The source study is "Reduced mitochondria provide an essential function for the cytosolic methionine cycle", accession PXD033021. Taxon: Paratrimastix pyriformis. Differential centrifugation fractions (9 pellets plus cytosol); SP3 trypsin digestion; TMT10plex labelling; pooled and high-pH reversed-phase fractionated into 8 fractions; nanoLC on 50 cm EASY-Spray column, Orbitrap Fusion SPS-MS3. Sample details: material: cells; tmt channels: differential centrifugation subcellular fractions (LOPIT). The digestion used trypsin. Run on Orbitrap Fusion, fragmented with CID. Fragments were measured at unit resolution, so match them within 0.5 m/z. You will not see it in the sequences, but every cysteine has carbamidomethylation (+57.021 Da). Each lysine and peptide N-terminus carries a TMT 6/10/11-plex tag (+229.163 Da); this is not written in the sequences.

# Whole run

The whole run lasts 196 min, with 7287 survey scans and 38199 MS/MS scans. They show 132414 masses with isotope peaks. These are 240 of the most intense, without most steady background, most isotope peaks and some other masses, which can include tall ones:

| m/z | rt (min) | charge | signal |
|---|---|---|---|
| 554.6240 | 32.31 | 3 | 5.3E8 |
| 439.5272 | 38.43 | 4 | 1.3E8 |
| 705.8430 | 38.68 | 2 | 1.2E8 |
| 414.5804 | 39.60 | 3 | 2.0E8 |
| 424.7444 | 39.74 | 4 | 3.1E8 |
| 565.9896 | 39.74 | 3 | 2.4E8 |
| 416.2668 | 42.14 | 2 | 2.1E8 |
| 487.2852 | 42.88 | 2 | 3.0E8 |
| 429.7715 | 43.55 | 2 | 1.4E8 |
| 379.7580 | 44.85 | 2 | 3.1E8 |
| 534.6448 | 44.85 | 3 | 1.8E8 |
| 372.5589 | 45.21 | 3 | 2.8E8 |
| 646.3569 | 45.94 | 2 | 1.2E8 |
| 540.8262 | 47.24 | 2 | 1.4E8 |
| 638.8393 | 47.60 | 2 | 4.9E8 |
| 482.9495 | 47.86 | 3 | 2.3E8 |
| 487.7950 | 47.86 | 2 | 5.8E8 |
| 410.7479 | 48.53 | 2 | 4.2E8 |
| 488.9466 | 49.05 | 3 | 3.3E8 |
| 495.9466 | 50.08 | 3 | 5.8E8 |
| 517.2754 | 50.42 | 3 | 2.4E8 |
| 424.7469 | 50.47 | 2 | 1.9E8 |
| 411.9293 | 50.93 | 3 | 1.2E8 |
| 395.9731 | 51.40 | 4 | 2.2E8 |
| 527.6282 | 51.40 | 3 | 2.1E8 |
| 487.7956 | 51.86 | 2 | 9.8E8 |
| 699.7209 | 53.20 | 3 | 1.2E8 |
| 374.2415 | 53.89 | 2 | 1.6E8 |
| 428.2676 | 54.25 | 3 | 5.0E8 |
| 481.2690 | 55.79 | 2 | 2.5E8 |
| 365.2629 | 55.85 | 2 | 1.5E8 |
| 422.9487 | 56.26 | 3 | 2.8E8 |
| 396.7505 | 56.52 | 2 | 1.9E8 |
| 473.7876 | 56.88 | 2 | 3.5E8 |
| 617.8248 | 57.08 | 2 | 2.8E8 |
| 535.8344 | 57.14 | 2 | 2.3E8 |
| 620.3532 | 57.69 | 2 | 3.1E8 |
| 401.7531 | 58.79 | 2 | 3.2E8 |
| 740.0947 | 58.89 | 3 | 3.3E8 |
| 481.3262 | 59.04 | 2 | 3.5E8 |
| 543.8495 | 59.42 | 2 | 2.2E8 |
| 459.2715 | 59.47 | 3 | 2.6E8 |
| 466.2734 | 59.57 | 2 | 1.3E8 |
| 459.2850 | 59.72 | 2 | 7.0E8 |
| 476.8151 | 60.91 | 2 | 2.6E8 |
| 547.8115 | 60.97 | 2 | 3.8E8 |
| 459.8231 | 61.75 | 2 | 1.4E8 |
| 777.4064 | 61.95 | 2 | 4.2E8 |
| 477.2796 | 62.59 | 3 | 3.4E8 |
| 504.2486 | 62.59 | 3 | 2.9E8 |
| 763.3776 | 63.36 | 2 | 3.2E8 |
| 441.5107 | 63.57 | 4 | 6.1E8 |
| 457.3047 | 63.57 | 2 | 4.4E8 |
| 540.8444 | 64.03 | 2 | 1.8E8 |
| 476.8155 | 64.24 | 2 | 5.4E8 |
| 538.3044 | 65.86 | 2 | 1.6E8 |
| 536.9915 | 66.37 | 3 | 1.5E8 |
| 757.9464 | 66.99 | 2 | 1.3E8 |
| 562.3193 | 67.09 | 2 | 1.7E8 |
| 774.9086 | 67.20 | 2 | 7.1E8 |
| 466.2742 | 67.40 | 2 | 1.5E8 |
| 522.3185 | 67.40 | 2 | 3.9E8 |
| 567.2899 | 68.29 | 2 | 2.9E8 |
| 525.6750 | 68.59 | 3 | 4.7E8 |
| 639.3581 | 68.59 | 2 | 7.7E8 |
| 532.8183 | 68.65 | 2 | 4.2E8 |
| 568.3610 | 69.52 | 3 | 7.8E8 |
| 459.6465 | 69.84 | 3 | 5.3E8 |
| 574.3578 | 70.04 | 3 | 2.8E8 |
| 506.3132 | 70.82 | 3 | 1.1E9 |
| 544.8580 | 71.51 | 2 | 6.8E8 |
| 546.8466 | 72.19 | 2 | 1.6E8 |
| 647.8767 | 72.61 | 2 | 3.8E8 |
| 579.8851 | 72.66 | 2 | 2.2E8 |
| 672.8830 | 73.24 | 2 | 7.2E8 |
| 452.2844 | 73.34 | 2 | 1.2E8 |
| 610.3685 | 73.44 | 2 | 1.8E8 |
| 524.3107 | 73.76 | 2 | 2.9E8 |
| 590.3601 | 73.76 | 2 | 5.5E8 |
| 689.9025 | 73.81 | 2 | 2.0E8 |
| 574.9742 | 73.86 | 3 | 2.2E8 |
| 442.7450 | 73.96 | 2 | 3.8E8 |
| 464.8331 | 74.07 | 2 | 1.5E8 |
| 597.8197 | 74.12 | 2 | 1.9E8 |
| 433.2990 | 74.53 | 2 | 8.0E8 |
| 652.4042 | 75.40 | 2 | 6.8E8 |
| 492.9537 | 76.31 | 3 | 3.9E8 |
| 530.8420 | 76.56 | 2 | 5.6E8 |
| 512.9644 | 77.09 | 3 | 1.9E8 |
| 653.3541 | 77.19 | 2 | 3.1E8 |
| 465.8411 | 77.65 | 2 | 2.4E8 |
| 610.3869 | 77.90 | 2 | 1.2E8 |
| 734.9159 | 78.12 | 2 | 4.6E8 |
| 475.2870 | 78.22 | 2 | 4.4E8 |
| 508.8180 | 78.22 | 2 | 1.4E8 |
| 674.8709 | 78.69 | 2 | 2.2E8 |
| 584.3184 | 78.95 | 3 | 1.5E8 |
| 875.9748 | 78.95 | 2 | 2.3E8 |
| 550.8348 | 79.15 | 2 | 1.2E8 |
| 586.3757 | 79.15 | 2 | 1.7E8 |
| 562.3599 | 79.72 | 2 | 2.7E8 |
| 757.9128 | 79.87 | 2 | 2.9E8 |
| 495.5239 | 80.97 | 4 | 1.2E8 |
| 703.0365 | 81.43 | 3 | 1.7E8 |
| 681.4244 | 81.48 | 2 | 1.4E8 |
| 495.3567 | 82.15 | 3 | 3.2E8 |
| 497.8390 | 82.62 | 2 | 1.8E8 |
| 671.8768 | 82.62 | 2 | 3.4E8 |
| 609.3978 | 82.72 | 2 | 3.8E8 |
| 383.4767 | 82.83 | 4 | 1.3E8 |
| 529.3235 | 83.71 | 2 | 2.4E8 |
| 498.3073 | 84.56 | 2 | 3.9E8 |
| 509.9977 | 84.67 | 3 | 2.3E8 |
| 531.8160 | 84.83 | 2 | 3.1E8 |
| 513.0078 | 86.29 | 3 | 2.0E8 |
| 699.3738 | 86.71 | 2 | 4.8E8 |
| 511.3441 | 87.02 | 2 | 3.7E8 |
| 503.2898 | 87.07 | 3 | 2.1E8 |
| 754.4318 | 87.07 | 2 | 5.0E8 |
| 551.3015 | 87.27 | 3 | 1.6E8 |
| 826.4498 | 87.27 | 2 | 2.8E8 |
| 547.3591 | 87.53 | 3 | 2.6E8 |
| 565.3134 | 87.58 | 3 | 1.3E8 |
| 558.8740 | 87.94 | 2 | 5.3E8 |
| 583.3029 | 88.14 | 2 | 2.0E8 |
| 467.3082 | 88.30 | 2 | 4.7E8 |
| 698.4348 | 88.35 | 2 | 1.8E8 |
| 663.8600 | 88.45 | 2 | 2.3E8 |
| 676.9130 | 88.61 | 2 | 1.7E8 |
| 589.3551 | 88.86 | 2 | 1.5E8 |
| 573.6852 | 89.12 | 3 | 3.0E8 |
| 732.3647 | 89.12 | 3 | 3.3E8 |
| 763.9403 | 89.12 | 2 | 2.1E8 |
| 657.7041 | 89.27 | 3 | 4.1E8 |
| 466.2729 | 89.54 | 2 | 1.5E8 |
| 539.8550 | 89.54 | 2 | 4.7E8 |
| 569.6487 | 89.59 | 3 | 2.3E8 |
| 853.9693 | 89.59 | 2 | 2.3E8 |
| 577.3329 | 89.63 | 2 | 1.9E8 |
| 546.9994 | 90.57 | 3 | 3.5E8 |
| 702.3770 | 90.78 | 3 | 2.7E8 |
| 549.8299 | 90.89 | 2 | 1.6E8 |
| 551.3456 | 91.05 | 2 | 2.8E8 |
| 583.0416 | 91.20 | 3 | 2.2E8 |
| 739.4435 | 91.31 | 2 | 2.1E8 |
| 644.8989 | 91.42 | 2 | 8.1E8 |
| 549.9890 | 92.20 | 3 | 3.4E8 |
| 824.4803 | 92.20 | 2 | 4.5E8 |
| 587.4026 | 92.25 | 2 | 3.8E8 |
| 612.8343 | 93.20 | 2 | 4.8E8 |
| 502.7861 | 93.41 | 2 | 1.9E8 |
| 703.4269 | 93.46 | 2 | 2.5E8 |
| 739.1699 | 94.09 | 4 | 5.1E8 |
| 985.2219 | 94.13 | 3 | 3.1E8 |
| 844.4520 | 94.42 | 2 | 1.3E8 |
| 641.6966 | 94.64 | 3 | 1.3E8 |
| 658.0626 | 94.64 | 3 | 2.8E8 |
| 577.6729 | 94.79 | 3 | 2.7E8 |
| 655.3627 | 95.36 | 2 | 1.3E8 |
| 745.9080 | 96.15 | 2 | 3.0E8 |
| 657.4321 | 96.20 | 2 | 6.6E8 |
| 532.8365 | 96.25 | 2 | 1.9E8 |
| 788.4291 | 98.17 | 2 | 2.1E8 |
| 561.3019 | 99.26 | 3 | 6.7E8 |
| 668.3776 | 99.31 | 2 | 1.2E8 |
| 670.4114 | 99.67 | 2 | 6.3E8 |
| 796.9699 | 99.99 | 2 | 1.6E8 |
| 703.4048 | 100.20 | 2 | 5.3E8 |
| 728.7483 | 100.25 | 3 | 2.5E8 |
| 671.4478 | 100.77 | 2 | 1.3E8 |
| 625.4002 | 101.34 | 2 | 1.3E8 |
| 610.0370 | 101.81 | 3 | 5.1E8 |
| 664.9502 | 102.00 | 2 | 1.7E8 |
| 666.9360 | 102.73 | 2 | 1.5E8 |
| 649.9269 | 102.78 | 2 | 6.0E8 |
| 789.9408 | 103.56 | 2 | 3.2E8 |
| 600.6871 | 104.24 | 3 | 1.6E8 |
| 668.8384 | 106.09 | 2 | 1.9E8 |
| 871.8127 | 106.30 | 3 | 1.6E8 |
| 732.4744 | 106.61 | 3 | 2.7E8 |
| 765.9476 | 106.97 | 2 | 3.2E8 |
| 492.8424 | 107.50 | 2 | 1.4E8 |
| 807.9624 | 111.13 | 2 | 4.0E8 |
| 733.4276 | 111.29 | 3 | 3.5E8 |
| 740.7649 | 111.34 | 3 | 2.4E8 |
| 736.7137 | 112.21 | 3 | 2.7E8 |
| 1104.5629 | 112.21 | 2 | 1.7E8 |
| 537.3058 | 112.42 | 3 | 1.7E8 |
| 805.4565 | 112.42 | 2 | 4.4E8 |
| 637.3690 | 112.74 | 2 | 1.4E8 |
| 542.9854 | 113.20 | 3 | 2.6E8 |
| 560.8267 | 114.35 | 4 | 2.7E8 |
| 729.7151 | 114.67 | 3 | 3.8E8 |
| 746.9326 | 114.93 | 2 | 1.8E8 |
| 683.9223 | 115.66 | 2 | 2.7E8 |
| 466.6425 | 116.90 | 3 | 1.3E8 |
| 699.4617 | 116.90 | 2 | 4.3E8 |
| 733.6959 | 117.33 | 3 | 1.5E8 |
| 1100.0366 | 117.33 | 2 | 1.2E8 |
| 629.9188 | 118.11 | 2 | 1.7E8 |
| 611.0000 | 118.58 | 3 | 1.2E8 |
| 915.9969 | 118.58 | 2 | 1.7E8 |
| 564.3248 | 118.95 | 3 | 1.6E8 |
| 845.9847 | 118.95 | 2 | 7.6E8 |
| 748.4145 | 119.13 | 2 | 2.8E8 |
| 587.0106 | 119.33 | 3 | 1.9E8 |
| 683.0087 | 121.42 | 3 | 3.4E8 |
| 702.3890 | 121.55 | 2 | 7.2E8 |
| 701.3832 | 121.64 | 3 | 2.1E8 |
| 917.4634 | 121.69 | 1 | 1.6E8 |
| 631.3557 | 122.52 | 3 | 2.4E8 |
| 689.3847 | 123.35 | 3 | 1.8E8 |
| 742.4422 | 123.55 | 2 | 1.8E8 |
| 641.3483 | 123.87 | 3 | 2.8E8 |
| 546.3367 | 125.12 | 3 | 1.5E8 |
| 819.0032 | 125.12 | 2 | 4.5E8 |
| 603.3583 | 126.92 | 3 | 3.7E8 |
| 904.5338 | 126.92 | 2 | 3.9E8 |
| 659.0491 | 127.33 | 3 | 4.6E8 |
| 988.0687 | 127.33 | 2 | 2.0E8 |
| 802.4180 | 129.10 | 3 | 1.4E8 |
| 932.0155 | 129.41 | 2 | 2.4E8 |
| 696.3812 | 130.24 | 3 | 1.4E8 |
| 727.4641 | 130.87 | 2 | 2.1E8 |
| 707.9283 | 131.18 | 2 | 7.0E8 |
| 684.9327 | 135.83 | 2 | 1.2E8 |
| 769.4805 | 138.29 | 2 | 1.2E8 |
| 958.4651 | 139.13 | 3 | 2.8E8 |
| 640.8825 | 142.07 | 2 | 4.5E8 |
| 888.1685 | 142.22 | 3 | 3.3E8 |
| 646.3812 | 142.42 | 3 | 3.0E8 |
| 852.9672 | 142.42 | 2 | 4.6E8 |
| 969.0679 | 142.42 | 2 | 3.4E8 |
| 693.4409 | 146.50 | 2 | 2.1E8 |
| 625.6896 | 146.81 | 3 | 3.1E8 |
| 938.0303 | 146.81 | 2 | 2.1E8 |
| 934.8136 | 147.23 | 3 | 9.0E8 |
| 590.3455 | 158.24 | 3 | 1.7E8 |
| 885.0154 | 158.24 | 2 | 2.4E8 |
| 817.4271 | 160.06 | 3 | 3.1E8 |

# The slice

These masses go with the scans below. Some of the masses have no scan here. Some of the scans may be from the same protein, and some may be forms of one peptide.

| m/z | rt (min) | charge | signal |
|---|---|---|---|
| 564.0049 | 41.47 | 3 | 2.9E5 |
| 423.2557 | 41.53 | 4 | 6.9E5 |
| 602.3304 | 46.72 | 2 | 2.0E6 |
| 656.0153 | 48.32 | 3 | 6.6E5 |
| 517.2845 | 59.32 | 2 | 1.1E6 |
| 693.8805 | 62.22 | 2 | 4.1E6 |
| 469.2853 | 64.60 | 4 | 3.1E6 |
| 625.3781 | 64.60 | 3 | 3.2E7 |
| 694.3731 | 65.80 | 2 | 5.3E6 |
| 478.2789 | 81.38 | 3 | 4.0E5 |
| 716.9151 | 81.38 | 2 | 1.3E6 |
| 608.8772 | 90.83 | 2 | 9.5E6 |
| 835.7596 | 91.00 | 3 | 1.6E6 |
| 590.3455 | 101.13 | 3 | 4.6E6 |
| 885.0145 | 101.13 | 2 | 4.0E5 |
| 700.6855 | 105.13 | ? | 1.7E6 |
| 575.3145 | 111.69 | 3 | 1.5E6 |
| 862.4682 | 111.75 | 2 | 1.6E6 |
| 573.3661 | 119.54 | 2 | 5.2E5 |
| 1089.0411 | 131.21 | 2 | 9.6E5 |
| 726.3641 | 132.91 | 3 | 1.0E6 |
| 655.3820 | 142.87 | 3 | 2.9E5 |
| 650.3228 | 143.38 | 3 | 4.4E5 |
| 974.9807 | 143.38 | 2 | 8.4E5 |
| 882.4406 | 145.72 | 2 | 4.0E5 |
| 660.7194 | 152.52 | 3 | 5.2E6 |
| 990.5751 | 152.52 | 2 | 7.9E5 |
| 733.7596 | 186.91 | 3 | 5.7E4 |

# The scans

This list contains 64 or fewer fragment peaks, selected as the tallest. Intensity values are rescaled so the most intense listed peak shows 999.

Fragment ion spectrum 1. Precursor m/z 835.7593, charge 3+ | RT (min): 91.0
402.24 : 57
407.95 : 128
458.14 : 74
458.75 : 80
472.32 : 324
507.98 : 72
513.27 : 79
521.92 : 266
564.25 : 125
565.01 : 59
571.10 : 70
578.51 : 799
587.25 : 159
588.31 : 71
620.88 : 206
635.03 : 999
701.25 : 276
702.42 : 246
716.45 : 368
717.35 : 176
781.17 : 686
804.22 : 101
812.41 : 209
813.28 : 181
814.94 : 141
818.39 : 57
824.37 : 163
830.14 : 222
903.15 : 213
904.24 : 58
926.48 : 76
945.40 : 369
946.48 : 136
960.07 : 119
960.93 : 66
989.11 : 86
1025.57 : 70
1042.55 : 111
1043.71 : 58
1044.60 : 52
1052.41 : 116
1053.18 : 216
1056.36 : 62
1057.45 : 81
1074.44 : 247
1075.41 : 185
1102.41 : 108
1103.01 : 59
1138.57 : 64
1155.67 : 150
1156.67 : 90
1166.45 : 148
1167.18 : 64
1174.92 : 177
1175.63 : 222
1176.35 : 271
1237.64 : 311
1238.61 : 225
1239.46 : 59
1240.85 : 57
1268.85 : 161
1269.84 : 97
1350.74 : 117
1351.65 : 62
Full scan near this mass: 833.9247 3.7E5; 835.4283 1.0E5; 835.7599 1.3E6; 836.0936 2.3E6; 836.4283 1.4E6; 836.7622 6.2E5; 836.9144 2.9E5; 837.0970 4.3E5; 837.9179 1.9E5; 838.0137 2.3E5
Best match: MARPEEVLLYEDENGQVQR
Conf.: 99%
Protein: Ribosomal protein L19 (PAPYR_10548, A0ABQ8U7J0)
Ion assignments:
- 402.24: y3
- 587.25: y5
- 701.25: y6
- 945.40: y8
- 1074.44: y9
- 1237.64: y10
- 1350.74: y11
- 407.95: b5^2
- 472.32: b6^2
- 1042.55: b7
- 521.92: b7^2
- 1155.67: b8
- 578.51: b8^2
- 1268.85: b9
- 635.03: b9^2
- 716.45: b10^2
- 781.17: b11^2
- 903.15: b13^2
- 1052.41: b16^2
- 1102.41: b17^2
- 1166.45: b18^2
- 513.27: y4-NH3
- 812.41: y7-H2O
- 1056.36: y9-H2O
- 1057.45: y9-NH3
- 926.48: b6-NH3
- 1025.57: b7-NH3
- 1138.57: b8-NH3
- 946.48: y8 M+1
- 1043.71: b7 M+1
- 1075.41: y9 M+1
- 1156.67: b8 M+1
- 1238.61: y10 M+1
- 1269.84: b9 M+1
- 1351.65: y11 M+1

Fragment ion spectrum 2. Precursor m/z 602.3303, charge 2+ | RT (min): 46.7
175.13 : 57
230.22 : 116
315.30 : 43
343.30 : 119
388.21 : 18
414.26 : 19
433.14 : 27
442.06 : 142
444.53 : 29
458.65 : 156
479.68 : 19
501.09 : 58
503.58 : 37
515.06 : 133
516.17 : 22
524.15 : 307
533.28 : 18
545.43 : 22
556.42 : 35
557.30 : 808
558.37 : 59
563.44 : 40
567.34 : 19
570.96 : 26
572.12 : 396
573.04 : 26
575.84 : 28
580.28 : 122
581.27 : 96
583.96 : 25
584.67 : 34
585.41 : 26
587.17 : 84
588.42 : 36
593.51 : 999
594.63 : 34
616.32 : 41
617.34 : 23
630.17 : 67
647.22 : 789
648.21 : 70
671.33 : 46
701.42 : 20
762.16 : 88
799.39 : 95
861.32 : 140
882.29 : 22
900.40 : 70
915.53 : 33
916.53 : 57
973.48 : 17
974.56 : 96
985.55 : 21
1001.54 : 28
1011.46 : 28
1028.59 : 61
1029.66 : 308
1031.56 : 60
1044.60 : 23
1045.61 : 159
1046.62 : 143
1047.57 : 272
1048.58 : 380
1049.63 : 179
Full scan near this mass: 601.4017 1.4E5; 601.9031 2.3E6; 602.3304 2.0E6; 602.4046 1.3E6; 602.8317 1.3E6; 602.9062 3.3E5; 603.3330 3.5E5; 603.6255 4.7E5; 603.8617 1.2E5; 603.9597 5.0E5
Best match: LVDNQTER
Conf.: 99%
Protein: protein disulfide-isomerase (PAPYR_3746, A0ABQ8ULF6)
Ion assignments:
- 175.13: y1
- 647.22: y5
- 762.16: y6
- 861.32: y7
- 343.30: b1
- 442.06: b2
- 557.30: b3
- 671.33: b4
- 799.39: b5
- 900.40: b6
- 1029.66: b7
- 630.17: y5-NH3
- 1011.46: b7-H2O
- 414.26: a2
- 1001.54: a7
- 593.51: prec-H2O^2
- 558.37: b3 M+1
- 648.21: y5 M+1

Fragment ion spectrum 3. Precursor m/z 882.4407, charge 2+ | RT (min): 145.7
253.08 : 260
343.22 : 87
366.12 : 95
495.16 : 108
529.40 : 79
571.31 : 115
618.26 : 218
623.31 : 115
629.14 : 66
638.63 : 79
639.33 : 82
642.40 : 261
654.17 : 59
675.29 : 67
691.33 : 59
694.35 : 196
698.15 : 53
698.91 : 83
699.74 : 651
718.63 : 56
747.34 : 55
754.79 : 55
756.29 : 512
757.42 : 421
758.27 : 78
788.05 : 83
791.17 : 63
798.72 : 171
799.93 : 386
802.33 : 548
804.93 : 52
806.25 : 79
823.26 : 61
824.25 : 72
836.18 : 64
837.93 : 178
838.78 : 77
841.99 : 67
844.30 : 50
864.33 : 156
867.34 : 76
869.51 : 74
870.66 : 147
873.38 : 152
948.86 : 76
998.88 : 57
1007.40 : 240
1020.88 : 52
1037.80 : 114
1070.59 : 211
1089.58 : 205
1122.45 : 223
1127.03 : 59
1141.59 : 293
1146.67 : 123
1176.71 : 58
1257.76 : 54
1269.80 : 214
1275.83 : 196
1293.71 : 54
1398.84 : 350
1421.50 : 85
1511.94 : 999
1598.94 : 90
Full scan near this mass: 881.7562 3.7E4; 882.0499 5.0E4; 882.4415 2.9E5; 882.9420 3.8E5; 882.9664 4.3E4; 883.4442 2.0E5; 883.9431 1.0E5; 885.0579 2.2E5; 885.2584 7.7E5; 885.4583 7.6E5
Best match: IWLDPSEAQEISM[Oxidation]
Conf.: 99%
Protein: Ribosomal protein L19 (PAPYR_10548, A0ABQ8U7J0)
Ion assignments:
- 253.08: y2
- 366.12: y3
- 495.16: y4
- 623.31: y5
- 694.35: y6
- 823.26: y7
- 1007.40: y9
- 1122.45: y10
- 1421.50: y12
- 343.22: b1
- 529.40: b2
- 642.40: b3
- 1070.59: b7
- 1141.59: b8
- 1269.80: b9
- 1398.84: b10
- 1511.94: b11
- 1598.94: b12
- 806.25: y7-NH3
- 873.38: prec-H2O^2

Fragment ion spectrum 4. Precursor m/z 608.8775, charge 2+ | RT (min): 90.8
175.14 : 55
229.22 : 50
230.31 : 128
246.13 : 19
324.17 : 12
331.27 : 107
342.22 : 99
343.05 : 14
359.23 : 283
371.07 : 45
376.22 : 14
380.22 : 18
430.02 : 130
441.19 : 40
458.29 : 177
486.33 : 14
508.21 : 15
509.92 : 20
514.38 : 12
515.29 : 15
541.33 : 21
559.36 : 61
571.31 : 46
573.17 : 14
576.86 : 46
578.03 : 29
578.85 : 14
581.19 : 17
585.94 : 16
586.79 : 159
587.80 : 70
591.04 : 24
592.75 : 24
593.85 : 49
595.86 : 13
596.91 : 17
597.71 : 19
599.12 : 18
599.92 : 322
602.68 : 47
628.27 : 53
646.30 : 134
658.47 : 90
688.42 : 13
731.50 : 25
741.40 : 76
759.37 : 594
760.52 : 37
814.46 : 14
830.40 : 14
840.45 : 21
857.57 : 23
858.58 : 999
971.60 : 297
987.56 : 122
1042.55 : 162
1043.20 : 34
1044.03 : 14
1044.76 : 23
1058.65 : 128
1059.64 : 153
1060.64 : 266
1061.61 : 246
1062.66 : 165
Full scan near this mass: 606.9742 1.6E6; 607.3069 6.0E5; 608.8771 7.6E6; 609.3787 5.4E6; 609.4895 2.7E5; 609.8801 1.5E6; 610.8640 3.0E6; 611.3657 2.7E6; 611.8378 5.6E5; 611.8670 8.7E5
Best match: EVTSLVLAR
Conf.: 99%
Protein: AP complex subunit sigma (PAPYR_9224, A0ABQ9YMP2)
Ion assignments:
- 175.14: y1
- 246.13: y2
- 571.31: y5
- 658.47: y6
- 858.58: y8
- 430.02: y8^2
- 559.36: b3
- 646.30: b4
- 971.60: b7
- 1042.55: b8
- 229.22: y2-NH3
- 342.22: y3-NH3
- 541.33: b3-H2O
- 628.27: b4-H2O
- 331.27: a1
- 731.50: a5
- 359.23: b1 or y3
- 458.29: b2 or y4
- 759.37: y7 or b5
- 599.92: prec-H2O^2

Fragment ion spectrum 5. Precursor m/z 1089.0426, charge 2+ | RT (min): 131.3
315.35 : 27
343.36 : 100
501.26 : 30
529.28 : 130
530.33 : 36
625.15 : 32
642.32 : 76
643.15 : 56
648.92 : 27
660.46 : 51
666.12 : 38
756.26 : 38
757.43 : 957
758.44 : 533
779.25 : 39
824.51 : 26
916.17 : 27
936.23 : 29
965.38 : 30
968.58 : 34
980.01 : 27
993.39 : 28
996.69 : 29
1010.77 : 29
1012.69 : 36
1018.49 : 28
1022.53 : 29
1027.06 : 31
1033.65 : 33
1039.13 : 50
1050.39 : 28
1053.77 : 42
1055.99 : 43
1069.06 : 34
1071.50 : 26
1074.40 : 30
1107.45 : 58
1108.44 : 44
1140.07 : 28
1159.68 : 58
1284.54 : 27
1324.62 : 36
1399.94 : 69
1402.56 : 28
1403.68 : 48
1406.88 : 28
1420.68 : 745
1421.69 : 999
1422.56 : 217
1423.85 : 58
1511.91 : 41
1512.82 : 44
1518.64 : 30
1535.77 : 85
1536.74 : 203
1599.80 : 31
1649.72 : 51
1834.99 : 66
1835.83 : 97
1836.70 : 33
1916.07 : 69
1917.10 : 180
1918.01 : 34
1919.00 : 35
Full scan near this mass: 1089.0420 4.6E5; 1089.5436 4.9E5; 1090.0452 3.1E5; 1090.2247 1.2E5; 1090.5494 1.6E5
Relative to scan 3, this peptide measures about 413.20 Da heavier. The peaks in common include scan 3's b1, b2, b3 and b11. Shifted by that mass: that scan's y3 to 779.25 (y7 here), y6 to 1107.45 (y10 here), y9 to 1420.68 (y13 here), y10 to 1535.77 (y14 here), y12 to 1834.99 (y16 here).
Best match: IWLDPSEAQEISMAN[Deamidated]SR
Conf.: 50%
Other candidates: IWLDPSEAQ[Deamidated]EISMANSR - 30%
These differ only in where the modification sits.
Protein: Ribosomal protein L19 (PAPYR_10548, A0ABQ8U7J0), if the peptide is right
Ion assignments (top candidate):
- 779.25: y7
- 1107.45: y10
- 1420.68: y13
- 1535.77: y14
- 1834.99: y16
- 343.36: b1
- 529.28: b2
- 642.32: b3
- 757.43: b4
- 1511.91: b11
- 1916.07: b15
- 1018.49: y9-H2O
- 1402.56: y13-H2O
- 1403.68: y13-NH3
- 1518.64: y14-NH3
- 315.35: a1
- 501.26: a2
- 530.33: b2 M+1
- 758.44: b4 M+1
- 1108.44: y10 M+1
- 1512.82: b11 M+1

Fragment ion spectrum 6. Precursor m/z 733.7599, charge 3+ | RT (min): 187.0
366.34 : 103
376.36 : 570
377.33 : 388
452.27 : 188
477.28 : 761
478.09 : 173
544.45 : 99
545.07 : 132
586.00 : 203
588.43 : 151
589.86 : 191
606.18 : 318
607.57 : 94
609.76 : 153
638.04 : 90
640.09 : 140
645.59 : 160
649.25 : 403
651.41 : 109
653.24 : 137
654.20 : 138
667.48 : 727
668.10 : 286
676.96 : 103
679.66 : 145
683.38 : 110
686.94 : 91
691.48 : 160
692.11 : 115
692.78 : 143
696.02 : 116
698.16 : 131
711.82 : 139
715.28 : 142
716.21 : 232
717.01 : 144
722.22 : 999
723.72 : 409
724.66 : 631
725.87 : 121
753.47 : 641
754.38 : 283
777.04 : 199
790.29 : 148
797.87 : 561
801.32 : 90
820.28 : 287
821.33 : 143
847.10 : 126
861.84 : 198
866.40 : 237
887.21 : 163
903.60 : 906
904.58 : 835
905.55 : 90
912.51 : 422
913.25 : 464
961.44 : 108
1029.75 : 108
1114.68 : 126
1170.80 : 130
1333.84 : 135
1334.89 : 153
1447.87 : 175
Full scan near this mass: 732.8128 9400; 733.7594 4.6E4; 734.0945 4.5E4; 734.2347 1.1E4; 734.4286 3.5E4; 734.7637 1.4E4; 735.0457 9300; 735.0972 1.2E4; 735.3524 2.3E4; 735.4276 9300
Best match: FLNWIPLGYIFETK
Conf.: 99%
Protein: Ribosomal protein L19 (PAPYR_10548, A0ABQ8U7J0)
Ion assignments:
- 376.36: y1
- 477.28: y2
- 606.18: y3
- 753.47: y4
- 866.40: y5
- 1029.75: y6
- 649.25: y9^2
- 903.60: b5
- 1170.80: b8
- 586.00: b8^2
- 1333.84: b9
- 667.48: b9^2
- 723.72: b10^2
- 797.87: b11^2
- 588.43: y3-H2O
- 790.29: b4 or y11-NH3^2
- 912.51: b13^2 or y13^2
- 478.09: y2 M+1
- 754.38: y4 M+1

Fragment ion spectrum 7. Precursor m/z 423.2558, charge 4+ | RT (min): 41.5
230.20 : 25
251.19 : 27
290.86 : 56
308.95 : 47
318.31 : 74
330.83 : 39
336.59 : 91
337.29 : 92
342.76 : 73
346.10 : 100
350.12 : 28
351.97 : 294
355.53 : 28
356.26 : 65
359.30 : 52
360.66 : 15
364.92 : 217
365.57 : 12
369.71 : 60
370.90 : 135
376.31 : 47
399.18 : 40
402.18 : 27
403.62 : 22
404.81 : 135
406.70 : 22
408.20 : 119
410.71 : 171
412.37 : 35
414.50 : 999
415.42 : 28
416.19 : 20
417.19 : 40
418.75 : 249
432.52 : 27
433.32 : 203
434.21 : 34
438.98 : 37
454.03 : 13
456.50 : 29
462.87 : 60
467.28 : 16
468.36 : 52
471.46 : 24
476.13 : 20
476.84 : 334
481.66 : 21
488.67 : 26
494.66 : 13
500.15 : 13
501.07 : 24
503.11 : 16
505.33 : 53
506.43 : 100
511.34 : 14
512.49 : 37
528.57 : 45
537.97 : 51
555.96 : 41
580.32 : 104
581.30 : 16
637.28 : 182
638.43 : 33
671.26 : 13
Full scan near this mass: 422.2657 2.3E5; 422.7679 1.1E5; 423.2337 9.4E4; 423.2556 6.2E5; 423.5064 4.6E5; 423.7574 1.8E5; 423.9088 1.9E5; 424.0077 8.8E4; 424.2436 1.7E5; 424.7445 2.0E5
Best match: KGGNHTGFGK
Conf.: 98%
Protein: Ribosomal protein L19 (PAPYR_10548, A0ABQ8U7J0)
Ion assignments:
- 376.31: y1
- 433.32: y2
- 580.32: y3
- 637.28: y4
- 408.20: b4^2
- 476.84: b5^2
- 370.90: b7^3
- 418.75: prec-H2O^4
- 434.21: y2 M+1
- 581.30: y3 M+1
- 638.43: y4 M+1

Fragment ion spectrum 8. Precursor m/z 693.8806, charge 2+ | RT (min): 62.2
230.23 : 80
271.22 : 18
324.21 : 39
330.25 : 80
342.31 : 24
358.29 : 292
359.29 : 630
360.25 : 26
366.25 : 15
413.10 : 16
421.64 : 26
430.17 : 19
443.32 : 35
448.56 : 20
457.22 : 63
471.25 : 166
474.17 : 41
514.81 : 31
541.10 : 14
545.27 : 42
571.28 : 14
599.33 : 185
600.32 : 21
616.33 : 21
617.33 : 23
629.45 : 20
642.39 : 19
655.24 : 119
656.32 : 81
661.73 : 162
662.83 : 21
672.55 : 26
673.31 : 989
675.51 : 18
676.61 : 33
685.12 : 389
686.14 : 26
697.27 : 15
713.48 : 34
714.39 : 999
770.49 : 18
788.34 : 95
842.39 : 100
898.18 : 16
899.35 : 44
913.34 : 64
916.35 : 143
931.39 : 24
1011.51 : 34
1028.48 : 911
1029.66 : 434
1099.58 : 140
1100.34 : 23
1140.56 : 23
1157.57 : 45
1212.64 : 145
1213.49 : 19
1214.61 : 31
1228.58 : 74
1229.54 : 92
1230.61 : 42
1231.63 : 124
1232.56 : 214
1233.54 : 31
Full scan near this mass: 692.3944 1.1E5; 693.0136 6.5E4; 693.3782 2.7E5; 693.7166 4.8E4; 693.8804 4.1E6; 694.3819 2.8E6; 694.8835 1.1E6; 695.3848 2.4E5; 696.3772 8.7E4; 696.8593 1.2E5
Best match: QIQDQADALR
Conf.: 99%
Protein: Ribosomal protein L19 (PAPYR_10548, A0ABQ8U7J0)
Ion assignments:
- 359.29: y3
- 474.17: y4
- 545.27: y5
- 673.31: y6
- 788.34: y7
- 916.35: y8
- 358.29: b1
- 471.25: b2
- 599.33: b3
- 714.39: b4
- 842.39: b5
- 913.34: b6
- 1028.48: b7
- 1099.58: b8
- 1212.64: b9
- 457.22: y4-NH3
- 655.24: y6-H2O
- 899.35: y8-NH3
- 330.25: a1
- 443.32: a2
- 685.12: prec-H2O^2
- 360.25: y3 M+1
- 600.32: b3 M+1
- 1029.66: b7 M+1
- 1213.49: b9 M+1

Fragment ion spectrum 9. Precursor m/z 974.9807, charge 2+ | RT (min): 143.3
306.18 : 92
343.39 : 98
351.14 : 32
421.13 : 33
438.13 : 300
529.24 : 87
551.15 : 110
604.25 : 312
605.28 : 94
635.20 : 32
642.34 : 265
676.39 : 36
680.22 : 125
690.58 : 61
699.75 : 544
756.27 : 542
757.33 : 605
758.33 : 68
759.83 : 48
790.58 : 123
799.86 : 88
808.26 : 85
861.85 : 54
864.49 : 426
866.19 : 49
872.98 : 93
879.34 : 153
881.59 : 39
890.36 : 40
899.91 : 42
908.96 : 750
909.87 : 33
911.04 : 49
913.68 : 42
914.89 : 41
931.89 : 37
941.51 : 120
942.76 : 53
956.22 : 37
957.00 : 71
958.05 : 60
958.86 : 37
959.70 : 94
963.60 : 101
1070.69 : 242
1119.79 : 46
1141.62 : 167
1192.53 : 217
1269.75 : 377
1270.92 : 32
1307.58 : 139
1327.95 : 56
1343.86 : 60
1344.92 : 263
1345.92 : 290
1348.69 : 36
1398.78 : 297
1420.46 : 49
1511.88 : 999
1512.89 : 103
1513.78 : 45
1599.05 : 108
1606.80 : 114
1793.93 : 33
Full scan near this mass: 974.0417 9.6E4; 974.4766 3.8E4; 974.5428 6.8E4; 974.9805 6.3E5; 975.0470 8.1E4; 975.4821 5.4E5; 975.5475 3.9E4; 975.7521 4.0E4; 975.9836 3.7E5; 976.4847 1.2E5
Relative to scan 3, the neutral mass is about 185.08 Da heavier. Shared peaks include scan 3's b2, b3, b7, b8, b9, b10, b11 and b12. Moved by the same mass: scan 3's y2 to 438.13 (y4 here), y3 to 551.15 (y5 here), y4 to 680.22 (y6 here), y5 to 808.26 (y7 here), y6 to 879.34 (y8 here).
Best match: IWLDPSEAQEISM[Oxidation]AN
Conf.: 99%
Protein: Ribosomal protein L19 (PAPYR_10548, A0ABQ8U7J0)
Ion assignments:
- 351.14: y3
- 438.13: y4
- 551.15: y5
- 680.22: y6
- 808.26: y7
- 879.34: y8
- 1192.53: y11
- 1307.58: y12
- 1420.46: y13
- 1606.80: y14
- 343.39: b1
- 529.24: b2
- 642.34: b3
- 757.33: b4
- 941.51: b6
- 1070.69: b7
- 1141.62: b8
- 1269.75: b9
- 1398.78: b10
- 1511.88: b11
- 1599.05: b12
- 421.13: y4-NH3
- 913.68: a6
- 758.33: b4 M+1
- 1270.92: b9 M+1
- 1512.89: b11 M+1

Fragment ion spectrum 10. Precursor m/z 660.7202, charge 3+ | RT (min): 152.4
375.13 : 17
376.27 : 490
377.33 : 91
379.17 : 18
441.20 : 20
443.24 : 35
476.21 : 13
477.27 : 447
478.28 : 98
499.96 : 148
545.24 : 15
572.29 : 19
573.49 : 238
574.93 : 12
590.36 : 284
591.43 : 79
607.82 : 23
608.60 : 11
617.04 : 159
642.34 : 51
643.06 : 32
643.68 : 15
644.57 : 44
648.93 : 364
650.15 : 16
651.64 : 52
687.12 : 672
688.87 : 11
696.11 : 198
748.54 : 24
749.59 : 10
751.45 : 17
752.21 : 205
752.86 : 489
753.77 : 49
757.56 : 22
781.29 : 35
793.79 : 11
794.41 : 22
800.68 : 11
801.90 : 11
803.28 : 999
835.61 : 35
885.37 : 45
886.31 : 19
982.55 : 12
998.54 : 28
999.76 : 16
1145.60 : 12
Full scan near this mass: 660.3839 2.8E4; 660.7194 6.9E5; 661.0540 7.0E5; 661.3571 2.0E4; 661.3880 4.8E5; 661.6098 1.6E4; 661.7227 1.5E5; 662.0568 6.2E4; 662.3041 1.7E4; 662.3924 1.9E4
Best match: DAEVLQLFSSAITK
Conf.: 99%
Protein: Ribosomal protein L19 (PAPYR_10548, A0ABQ8U7J0)
Ion assignments:
- 376.27: y1
- 477.27: y2
- 590.36: y3
- 748.54: y5
- 835.61: y6
- 982.55: y7
- 757.56: b5
- 885.37: b6
- 443.24: b6^2
- 998.54: b7
- 499.96: b7^2
- 1145.60: b8
- 573.49: b8^2
- 617.04: b9^2
- 696.11: b11^2
- 752.86: b12^2
- 803.28: b13^2
- 607.82: b9-H2O^2
- 687.12: b11-H2O^2
- 377.33: y1 M+1
- 478.28: y2 M+1
- 591.43: y3 M+1
- 749.59: y5 M+1
- 886.31: b6 M+1

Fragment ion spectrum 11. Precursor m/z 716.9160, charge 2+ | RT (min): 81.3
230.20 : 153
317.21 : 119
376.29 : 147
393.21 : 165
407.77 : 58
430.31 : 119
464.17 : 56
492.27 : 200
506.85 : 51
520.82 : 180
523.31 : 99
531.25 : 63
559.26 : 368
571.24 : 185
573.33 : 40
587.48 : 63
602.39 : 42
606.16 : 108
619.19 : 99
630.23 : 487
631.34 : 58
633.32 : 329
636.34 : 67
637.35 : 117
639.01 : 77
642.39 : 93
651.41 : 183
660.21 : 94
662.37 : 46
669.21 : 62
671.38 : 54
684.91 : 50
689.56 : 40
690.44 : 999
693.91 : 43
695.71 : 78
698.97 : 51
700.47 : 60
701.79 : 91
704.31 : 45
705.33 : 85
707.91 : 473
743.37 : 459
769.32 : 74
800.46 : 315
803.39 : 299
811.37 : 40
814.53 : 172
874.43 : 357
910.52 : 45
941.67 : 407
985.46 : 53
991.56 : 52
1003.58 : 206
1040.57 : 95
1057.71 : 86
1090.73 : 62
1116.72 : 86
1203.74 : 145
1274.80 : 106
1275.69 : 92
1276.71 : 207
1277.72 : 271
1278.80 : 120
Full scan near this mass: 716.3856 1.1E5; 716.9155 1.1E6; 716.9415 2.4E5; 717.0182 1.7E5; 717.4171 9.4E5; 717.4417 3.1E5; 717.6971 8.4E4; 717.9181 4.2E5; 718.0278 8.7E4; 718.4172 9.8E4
Best match: SIEALGPCK
Conf.: 99%
Protein: protein disulfide-isomerase (PAPYR_3746, A0ABQ8ULF6)
Ion assignments:
- 376.29: y1
- 633.32: y3
- 690.44: y4
- 803.39: y5
- 874.43: y6
- 1003.58: y7
- 1116.72: y8
- 317.21: b1
- 430.31: b2
- 559.26: b3
- 630.23: b4
- 743.37: b5
- 800.46: b6
- 1057.71: b8
- 985.46: y7-H2O
- 531.25: a3
- 602.39: a4
- 707.91: prec-H2O^2
- 631.34: b4 M+1

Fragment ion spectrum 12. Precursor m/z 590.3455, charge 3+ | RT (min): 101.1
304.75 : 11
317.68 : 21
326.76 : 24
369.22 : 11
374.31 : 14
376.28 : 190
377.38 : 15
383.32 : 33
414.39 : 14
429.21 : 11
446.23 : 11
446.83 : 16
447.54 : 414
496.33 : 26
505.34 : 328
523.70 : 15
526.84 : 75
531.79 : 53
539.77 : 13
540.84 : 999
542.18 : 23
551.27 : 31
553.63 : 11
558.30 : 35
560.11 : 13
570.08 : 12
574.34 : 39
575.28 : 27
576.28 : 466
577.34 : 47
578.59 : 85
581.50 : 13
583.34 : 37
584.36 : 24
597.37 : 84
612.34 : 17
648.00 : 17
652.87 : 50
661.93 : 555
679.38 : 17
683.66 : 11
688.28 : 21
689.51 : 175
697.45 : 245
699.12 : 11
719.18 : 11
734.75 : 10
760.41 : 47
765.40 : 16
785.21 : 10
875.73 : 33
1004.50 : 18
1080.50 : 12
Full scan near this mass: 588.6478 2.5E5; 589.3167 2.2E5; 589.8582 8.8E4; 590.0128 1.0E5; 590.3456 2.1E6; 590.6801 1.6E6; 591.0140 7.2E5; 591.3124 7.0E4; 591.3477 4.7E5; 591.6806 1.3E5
Best match: ALHTLEDAIEAK
Conf.: 99%
Protein: protein disulfide-isomerase (PAPYR_3746, A0ABQ8ULF6)
Ion assignments:
- 376.28: y1
- 447.54: y2
- 576.28: y3
- 689.51: y4
- 760.41: y5
- 875.73: y6
- 551.27: b3
- 326.76: b4^2
- 383.32: b5^2
- 505.34: b7^2
- 540.84: b8^2
- 597.37: b9^2
- 661.93: b10^2
- 697.45: b11^2
- 558.30: y3-H2O
- 496.33: b7-H2O^2
- 531.79: b8-H2O^2
- 652.87: b10-H2O^2
- 377.38: y1 M+1
- 577.34: y3 M+1

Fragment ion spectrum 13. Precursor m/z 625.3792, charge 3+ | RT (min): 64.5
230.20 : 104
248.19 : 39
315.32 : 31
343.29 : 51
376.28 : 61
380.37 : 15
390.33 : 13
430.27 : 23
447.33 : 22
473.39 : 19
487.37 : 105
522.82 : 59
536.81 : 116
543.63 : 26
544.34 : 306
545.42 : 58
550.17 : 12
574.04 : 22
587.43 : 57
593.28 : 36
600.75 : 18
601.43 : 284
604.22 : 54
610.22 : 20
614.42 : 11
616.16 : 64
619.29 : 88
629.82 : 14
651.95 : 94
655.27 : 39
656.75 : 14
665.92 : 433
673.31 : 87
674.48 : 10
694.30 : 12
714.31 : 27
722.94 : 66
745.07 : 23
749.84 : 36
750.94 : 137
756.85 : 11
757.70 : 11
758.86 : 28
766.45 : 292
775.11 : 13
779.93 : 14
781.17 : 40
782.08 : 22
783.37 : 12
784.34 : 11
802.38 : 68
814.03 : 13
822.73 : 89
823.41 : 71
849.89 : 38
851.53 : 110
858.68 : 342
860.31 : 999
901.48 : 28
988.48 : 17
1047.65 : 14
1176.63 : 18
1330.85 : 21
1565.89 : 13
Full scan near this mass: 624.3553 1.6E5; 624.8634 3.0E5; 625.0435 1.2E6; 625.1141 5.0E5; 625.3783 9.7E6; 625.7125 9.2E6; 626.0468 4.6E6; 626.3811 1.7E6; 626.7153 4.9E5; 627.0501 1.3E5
Best match: ISGEKVEEPAK
Conf.: 99%
Protein: Ribosomal protein L19 (PAPYR_10548, A0ABQ8U7J0)
Ion assignments:
- 376.28: y1
- 447.33: y2
- 544.34: y3
- 673.31: y4
- 802.38: y5
- 901.48: y6
- 722.94: y9^2
- 766.45: y10^2
- 343.29: b1
- 616.16: b4
- 536.81: b6^2
- 601.43: b7^2
- 1330.85: b8
- 665.92: b8^2
- 749.84: b10^2
- 655.27: y4-H2O
- 315.32: a1
- 487.37: b3 or b5^2
- 619.29: prec-H2O^3
- 545.42: y3 M+1
- 674.48: y4 M+1

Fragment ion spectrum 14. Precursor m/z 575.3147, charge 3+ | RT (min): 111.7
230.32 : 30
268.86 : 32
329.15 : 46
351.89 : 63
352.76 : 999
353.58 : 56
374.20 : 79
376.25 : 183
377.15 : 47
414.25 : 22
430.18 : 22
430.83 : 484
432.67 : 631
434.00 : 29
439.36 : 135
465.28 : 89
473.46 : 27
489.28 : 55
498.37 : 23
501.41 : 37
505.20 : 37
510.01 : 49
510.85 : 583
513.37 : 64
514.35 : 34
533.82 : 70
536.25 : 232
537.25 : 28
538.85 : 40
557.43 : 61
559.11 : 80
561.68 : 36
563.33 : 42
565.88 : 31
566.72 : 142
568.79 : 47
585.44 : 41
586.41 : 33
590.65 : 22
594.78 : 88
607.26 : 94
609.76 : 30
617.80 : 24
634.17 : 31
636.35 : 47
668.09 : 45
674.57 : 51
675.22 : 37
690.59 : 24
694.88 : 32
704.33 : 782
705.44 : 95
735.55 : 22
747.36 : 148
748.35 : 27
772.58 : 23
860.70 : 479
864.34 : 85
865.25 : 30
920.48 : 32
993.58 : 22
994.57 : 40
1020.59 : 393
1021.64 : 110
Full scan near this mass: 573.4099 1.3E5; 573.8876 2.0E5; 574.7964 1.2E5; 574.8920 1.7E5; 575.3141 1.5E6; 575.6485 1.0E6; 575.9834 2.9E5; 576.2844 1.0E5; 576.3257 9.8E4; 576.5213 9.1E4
Best match: FQELLCPACK
Conf.: 99%
Protein: Uncharacterized protein (PAPYR_4520, A0ABQ8ULY8)
Ion assignments:
- 376.25: y1
- 536.25: y2
- 607.26: y3
- 704.33: y4
- 352.76: y4^2
- 864.34: y5
- 432.67: y5^2
- 489.28: y6^2
- 505.20: b2
- 747.36: b4
- 430.83: b5^2
- 1020.59: b6
- 510.85: b6^2
- 559.11: b7^2
- 594.78: b8^2
- 537.25: y2 M+1
- 705.44: y4 M+1
- 748.35: b4 M+1
- 865.25: y5 M+1
- 1021.64: b6 M+1

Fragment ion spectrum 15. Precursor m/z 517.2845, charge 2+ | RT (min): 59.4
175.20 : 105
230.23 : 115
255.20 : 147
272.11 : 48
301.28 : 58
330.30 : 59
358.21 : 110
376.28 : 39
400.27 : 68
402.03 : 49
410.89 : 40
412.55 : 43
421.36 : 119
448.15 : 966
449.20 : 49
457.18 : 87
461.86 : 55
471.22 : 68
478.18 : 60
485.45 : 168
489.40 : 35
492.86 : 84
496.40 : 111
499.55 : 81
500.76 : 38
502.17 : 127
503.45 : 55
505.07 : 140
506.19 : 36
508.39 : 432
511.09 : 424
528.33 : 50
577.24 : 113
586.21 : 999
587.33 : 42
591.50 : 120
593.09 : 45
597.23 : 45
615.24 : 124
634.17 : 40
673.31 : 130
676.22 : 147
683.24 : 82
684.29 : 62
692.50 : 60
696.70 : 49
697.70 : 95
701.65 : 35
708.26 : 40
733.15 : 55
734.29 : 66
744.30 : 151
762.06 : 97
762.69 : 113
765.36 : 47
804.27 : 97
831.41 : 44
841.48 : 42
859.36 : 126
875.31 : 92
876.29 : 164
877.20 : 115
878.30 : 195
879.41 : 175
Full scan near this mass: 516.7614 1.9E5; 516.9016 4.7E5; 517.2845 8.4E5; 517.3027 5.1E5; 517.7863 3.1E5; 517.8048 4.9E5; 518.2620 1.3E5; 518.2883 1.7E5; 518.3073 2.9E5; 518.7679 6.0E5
Best match: AVADSWR
Conf.: 75%
Protein: Transcription initiation factor TFIIF subunit beta (PAPYR_7002, A0ABQ8UE14), if the peptide is right
Ion assignments:
- 175.20: y1
- 448.15: y3
- 634.17: y5
- 301.28: b1
- 400.27: b2
- 471.22: b3
- 586.21: b4
- 673.31: b5
- 859.36: b6
- 841.48: b6-H2O
- 831.41: a6
- 508.39: prec-H2O^2
- 449.20: y3 M+1
- 587.33: b4 M+1

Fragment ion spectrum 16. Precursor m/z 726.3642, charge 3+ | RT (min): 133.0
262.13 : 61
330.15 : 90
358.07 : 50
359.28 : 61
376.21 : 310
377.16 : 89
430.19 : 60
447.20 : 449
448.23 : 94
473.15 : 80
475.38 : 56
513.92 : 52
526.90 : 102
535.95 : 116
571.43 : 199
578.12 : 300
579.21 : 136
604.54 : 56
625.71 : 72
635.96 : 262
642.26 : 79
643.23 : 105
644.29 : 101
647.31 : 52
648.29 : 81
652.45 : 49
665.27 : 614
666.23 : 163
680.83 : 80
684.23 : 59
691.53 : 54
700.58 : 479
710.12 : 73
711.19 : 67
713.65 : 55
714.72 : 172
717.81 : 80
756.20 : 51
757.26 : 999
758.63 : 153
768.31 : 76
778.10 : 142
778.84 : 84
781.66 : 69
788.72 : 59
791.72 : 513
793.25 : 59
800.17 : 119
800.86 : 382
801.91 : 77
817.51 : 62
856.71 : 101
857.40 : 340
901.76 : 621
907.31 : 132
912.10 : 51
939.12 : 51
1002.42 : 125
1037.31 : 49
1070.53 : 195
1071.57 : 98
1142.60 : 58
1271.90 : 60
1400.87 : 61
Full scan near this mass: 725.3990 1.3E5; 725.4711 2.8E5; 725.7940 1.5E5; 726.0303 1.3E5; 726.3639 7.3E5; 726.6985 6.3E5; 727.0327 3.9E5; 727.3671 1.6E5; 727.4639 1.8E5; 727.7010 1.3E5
Best match: IWLDPSEAQ[Deamidated]EISMANSR
Conf.: 80%
Protein: Ribosomal protein L19 (PAPYR_10548, A0ABQ8U7J0), if the peptide is right
Ion assignments:
- 262.13: y2
- 376.21: y3
- 447.20: y4
- 578.12: y5
- 665.27: y6
- 778.10: y7
- 907.31: y8
- 768.31: y14^2
- 642.26: b3
- 1070.53: b7
- 535.95: b7^2
- 571.43: b8^2
- 635.96: b9^2
- 700.58: b10^2
- 800.86: b12^2
- 901.76: b14^2
- 1002.42: b16^2
- 358.07: y3-H2O
- 430.19: y4-NH3
- 647.31: y6-H2O
- 648.29: y6-NH3
- 791.72: b12-H2O^2
- 757.26: b4 or b11^2
- 377.16: y3 M+1
- 448.23: y4 M+1
- 579.21: y5 M+1
- 666.23: y6 M+1
- 1071.57: b7 M+1

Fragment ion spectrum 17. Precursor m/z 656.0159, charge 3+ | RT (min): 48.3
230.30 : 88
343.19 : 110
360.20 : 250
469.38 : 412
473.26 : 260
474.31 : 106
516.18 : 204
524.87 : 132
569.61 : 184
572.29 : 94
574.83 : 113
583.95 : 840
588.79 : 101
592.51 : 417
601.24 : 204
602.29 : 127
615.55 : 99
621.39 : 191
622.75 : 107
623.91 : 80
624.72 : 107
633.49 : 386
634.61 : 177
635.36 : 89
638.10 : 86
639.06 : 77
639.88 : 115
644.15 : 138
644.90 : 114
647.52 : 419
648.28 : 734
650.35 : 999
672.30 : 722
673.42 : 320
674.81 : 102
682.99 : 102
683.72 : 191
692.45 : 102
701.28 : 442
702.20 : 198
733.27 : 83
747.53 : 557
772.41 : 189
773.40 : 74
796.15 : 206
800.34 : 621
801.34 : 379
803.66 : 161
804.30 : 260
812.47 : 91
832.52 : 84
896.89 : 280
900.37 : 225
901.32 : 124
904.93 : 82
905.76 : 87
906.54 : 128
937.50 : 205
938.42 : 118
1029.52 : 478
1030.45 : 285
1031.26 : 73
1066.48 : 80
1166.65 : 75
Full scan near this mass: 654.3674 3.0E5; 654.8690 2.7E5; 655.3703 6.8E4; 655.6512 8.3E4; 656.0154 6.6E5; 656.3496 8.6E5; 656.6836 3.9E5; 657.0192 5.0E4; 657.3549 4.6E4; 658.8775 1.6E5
Best match: IQTEAQEHQAQIGQR
Conf.: 99%
Protein: Uncharacterized protein (PAPYR_1356, A0ABQ8UTL2)
Ion assignments:
- 360.20: y3
- 473.26: y4
- 601.24: y5
- 672.30: y6
- 800.34: y7
- 937.50: y8
- 469.38: y8^2
- 1066.48: y9
- 633.49: y11^2
- 812.47: y14^2
- 343.19: b1
- 572.29: b3
- 701.28: b4
- 772.41: b5
- 900.37: b6
- 1029.52: b7
- 1166.65: b8
- 583.95: b8^2
- 648.28: b9^2
- 683.72: b10^2
- 747.53: b11^2
- 832.52: b13^2
- 896.89: b14^2
- 574.83: b8-H2O^2
- 650.35: prec-H2O^3
- 474.31: y4 M+1
- 673.42: y6 M+1
- 702.20: b4 M+1
- 773.40: b5 M+1
- 801.34: y7 M+1
- 901.32: b6 M+1
- 938.42: y8 M+1
- 1030.45: b7 M+1

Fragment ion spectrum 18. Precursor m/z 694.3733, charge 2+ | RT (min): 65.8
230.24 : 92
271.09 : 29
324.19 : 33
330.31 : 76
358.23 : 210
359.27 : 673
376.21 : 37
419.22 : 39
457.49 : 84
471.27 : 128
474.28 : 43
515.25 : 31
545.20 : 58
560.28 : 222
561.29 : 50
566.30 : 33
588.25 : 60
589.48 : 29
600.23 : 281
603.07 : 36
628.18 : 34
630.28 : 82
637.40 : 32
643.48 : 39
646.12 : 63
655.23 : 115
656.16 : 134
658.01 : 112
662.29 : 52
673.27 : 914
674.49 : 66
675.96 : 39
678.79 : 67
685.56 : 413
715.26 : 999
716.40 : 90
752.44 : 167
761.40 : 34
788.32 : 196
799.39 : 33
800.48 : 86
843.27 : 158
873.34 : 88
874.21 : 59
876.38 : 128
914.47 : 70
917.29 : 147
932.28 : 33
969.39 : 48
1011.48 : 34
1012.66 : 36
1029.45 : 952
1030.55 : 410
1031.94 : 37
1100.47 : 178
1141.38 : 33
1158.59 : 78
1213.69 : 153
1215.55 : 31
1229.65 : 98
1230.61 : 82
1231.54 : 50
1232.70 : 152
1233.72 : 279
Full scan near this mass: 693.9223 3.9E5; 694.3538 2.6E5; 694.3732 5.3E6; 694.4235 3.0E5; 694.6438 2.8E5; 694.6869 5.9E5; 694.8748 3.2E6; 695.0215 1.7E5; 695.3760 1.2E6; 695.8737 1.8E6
Relative to scan 8, this peptide measures about 0.99 Da heavier. Shared peaks include that scan's b1, b2, y3, y4, y5, y6 and y7.
Best match: QIQ[Deamidated]DQADALR
Conf.: 99%
Protein: Ribosomal protein L19 (PAPYR_10548, A0ABQ8U7J0)
Ion assignments:
- 359.27: y3
- 474.28: y4
- 545.20: y5
- 673.27: y6
- 788.32: y7
- 917.29: y8
- 358.23: b1
- 471.27: b2
- 600.23: b3
- 715.26: b4
- 843.27: b5
- 914.47: b6
- 1029.45: b7
- 1100.47: b8
- 1213.69: b9
- 271.09: y2-NH3
- 655.23: y6-H2O
- 1011.48: b7-H2O
- 330.31: a1
- 685.56: prec-H2O^2
- 716.40: b4 M+1

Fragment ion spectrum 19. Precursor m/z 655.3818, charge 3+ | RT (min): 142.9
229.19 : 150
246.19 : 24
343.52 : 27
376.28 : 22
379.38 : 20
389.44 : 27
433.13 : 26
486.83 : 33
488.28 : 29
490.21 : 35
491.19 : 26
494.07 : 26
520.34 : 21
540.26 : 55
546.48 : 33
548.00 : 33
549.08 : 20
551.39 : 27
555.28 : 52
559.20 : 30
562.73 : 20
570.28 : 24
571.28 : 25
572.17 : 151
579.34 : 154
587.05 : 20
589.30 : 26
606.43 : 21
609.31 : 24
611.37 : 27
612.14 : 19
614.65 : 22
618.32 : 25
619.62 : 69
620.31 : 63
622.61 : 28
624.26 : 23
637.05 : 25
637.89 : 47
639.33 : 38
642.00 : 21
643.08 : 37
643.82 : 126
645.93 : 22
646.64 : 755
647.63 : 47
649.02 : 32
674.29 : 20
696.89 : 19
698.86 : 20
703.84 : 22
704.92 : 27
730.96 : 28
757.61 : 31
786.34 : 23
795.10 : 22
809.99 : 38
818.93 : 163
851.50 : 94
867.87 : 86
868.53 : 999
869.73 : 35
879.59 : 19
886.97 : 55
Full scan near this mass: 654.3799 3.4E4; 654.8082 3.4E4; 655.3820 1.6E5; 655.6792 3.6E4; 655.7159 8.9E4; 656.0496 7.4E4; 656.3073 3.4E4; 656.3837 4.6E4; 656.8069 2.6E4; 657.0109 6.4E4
Best match: no reliable match

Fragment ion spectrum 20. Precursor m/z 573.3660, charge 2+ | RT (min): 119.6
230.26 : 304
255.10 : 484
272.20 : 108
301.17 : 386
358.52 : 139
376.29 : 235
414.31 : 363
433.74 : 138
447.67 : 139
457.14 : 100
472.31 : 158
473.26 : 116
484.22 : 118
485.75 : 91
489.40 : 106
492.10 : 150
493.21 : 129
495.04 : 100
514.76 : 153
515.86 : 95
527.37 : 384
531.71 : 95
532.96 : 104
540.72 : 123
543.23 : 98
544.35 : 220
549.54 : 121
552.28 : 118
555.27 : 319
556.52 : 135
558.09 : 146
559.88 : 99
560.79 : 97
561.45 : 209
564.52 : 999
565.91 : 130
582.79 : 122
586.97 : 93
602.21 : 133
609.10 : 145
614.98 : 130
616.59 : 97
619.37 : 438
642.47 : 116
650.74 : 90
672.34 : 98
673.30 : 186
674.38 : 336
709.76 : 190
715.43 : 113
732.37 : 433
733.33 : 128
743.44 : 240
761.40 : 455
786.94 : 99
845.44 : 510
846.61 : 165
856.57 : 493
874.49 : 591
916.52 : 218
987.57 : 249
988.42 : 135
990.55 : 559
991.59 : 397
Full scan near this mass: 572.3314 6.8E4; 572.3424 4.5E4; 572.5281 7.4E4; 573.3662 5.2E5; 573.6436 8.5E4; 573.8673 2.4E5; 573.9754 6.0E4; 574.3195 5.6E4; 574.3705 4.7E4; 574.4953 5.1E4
Best match: ALLFSLPR
Conf.: 99%
Protein: Ribosomal protein L19 (PAPYR_10548, A0ABQ8U7J0)
Ion assignments:
- 272.20: y2
- 472.31: y4
- 619.37: y5
- 732.37: y6
- 845.44: y7
- 301.17: b1
- 414.31: b2
- 527.37: b3
- 674.38: b4
- 761.40: b5
- 874.49: b6
- 255.10: y2-NH3
- 743.44: b5-H2O
- 564.52: prec-H2O^2
- 733.33: y6 M+1
- 846.61: y7 M+1

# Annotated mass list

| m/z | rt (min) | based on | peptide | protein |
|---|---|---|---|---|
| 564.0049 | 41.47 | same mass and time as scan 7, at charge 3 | KGGNHTGFGK | Ribosomal protein L19 (A0ABQ8U7J0) |
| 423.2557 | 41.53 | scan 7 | KGGNHTGFGK | Ribosomal protein L19 (A0ABQ8U7J0) |
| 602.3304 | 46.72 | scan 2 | LVDNQTER | protein disulfide-isomerase (A0ABQ8ULF6) |
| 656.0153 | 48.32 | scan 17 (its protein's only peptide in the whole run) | IQTEAQEHQAQIGQR | Uncharacterized protein (A0ABQ8UTL2) (rests on one peptide) |
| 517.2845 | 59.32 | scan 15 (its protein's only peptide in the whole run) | AVADSWR (uncertain) | Transcription initiation factor TFIIF subunit beta (A0ABQ8UE14), if the peptide is right (rests on one peptide) |
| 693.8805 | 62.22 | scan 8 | QIQDQADALR | Ribosomal protein L19 (A0ABQ8U7J0) |
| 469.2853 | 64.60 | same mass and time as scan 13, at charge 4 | ISGEKVEEPAK | Ribosomal protein L19 (A0ABQ8U7J0) |
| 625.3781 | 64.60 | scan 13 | ISGEKVEEPAK | Ribosomal protein L19 (A0ABQ8U7J0) |
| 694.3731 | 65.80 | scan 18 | QIQ[Deamidated]DQADALR | Ribosomal protein L19 (A0ABQ8U7J0) |
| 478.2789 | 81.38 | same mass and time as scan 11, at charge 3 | SIEALGPCK | protein disulfide-isomerase (A0ABQ8ULF6) |
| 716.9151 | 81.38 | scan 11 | SIEALGPCK | protein disulfide-isomerase (A0ABQ8ULF6) |
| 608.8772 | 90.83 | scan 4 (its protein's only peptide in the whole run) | EVTSLVLAR | AP complex subunit sigma (A0ABQ9YMP2) (rests on one peptide) |
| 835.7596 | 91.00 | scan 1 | MARPEEVLLYEDENGQVQR | Ribosomal protein L19 (A0ABQ8U7J0) |
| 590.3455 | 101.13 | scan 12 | ALHTLEDAIEAK | protein disulfide-isomerase (A0ABQ8ULF6) |
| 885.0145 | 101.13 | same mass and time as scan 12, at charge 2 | ALHTLEDAIEAK | protein disulfide-isomerase (A0ABQ8ULF6) |
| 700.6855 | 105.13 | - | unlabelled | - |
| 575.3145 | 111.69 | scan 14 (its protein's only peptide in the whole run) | FQELLCPACK | Uncharacterized protein (A0ABQ8ULY8) (rests on one peptide) |
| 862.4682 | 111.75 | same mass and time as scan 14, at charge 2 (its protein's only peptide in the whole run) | FQELLCPACK | Uncharacterized protein (A0ABQ8ULY8) (rests on one peptide) |
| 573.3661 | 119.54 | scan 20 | ALLFSLPR | Ribosomal protein L19 (A0ABQ8U7J0) |
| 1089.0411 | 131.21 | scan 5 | IWLDPSEAQEISMAN[Deamidated]SR (uncertain) | Ribosomal protein L19 (A0ABQ8U7J0), if the peptide is right |
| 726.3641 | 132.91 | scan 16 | IWLDPSEAQ[Deamidated]EISMANSR (uncertain) | Ribosomal protein L19 (A0ABQ8U7J0), if the peptide is right |
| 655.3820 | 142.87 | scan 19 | unlabelled | - |
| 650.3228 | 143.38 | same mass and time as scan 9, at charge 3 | IWLDPSEAQEISM[Oxidation]AN | Ribosomal protein L19 (A0ABQ8U7J0) |
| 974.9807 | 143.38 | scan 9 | IWLDPSEAQEISM[Oxidation]AN | Ribosomal protein L19 (A0ABQ8U7J0) |
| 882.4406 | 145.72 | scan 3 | IWLDPSEAQEISM[Oxidation] | Ribosomal protein L19 (A0ABQ8U7J0) |
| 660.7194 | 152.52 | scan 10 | DAEVLQLFSSAITK | Ribosomal protein L19 (A0ABQ8U7J0) |
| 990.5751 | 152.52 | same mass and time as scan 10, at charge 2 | DAEVLQLFSSAITK | Ribosomal protein L19 (A0ABQ8U7J0) |
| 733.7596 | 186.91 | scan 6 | FLNWIPLGYIFETK | Ribosomal protein L19 (A0ABQ8U7J0) |

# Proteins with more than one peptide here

- Scans 1, 3, 6, 7, 8, 9, 10, 13, 18 and 20: 9 peptides of Ribosomal protein L19 (PAPYR_10548, A0ABQ8U7J0). These scans cover residues 220-233, 408-426, 773-786, 1146-1153, 2237-2251, 2286-2295, 2369-2378 and 2396-2406 of its 2408 residues. Scans 5 and 16 may belong here too.
- Scans 2, 11 and 12: 3 peptides of protein disulfide-isomerase (PAPYR_3746, A0ABQ8ULF6). These scans cover residues 278-285, 515-526 and 553-561 of its 682 residues.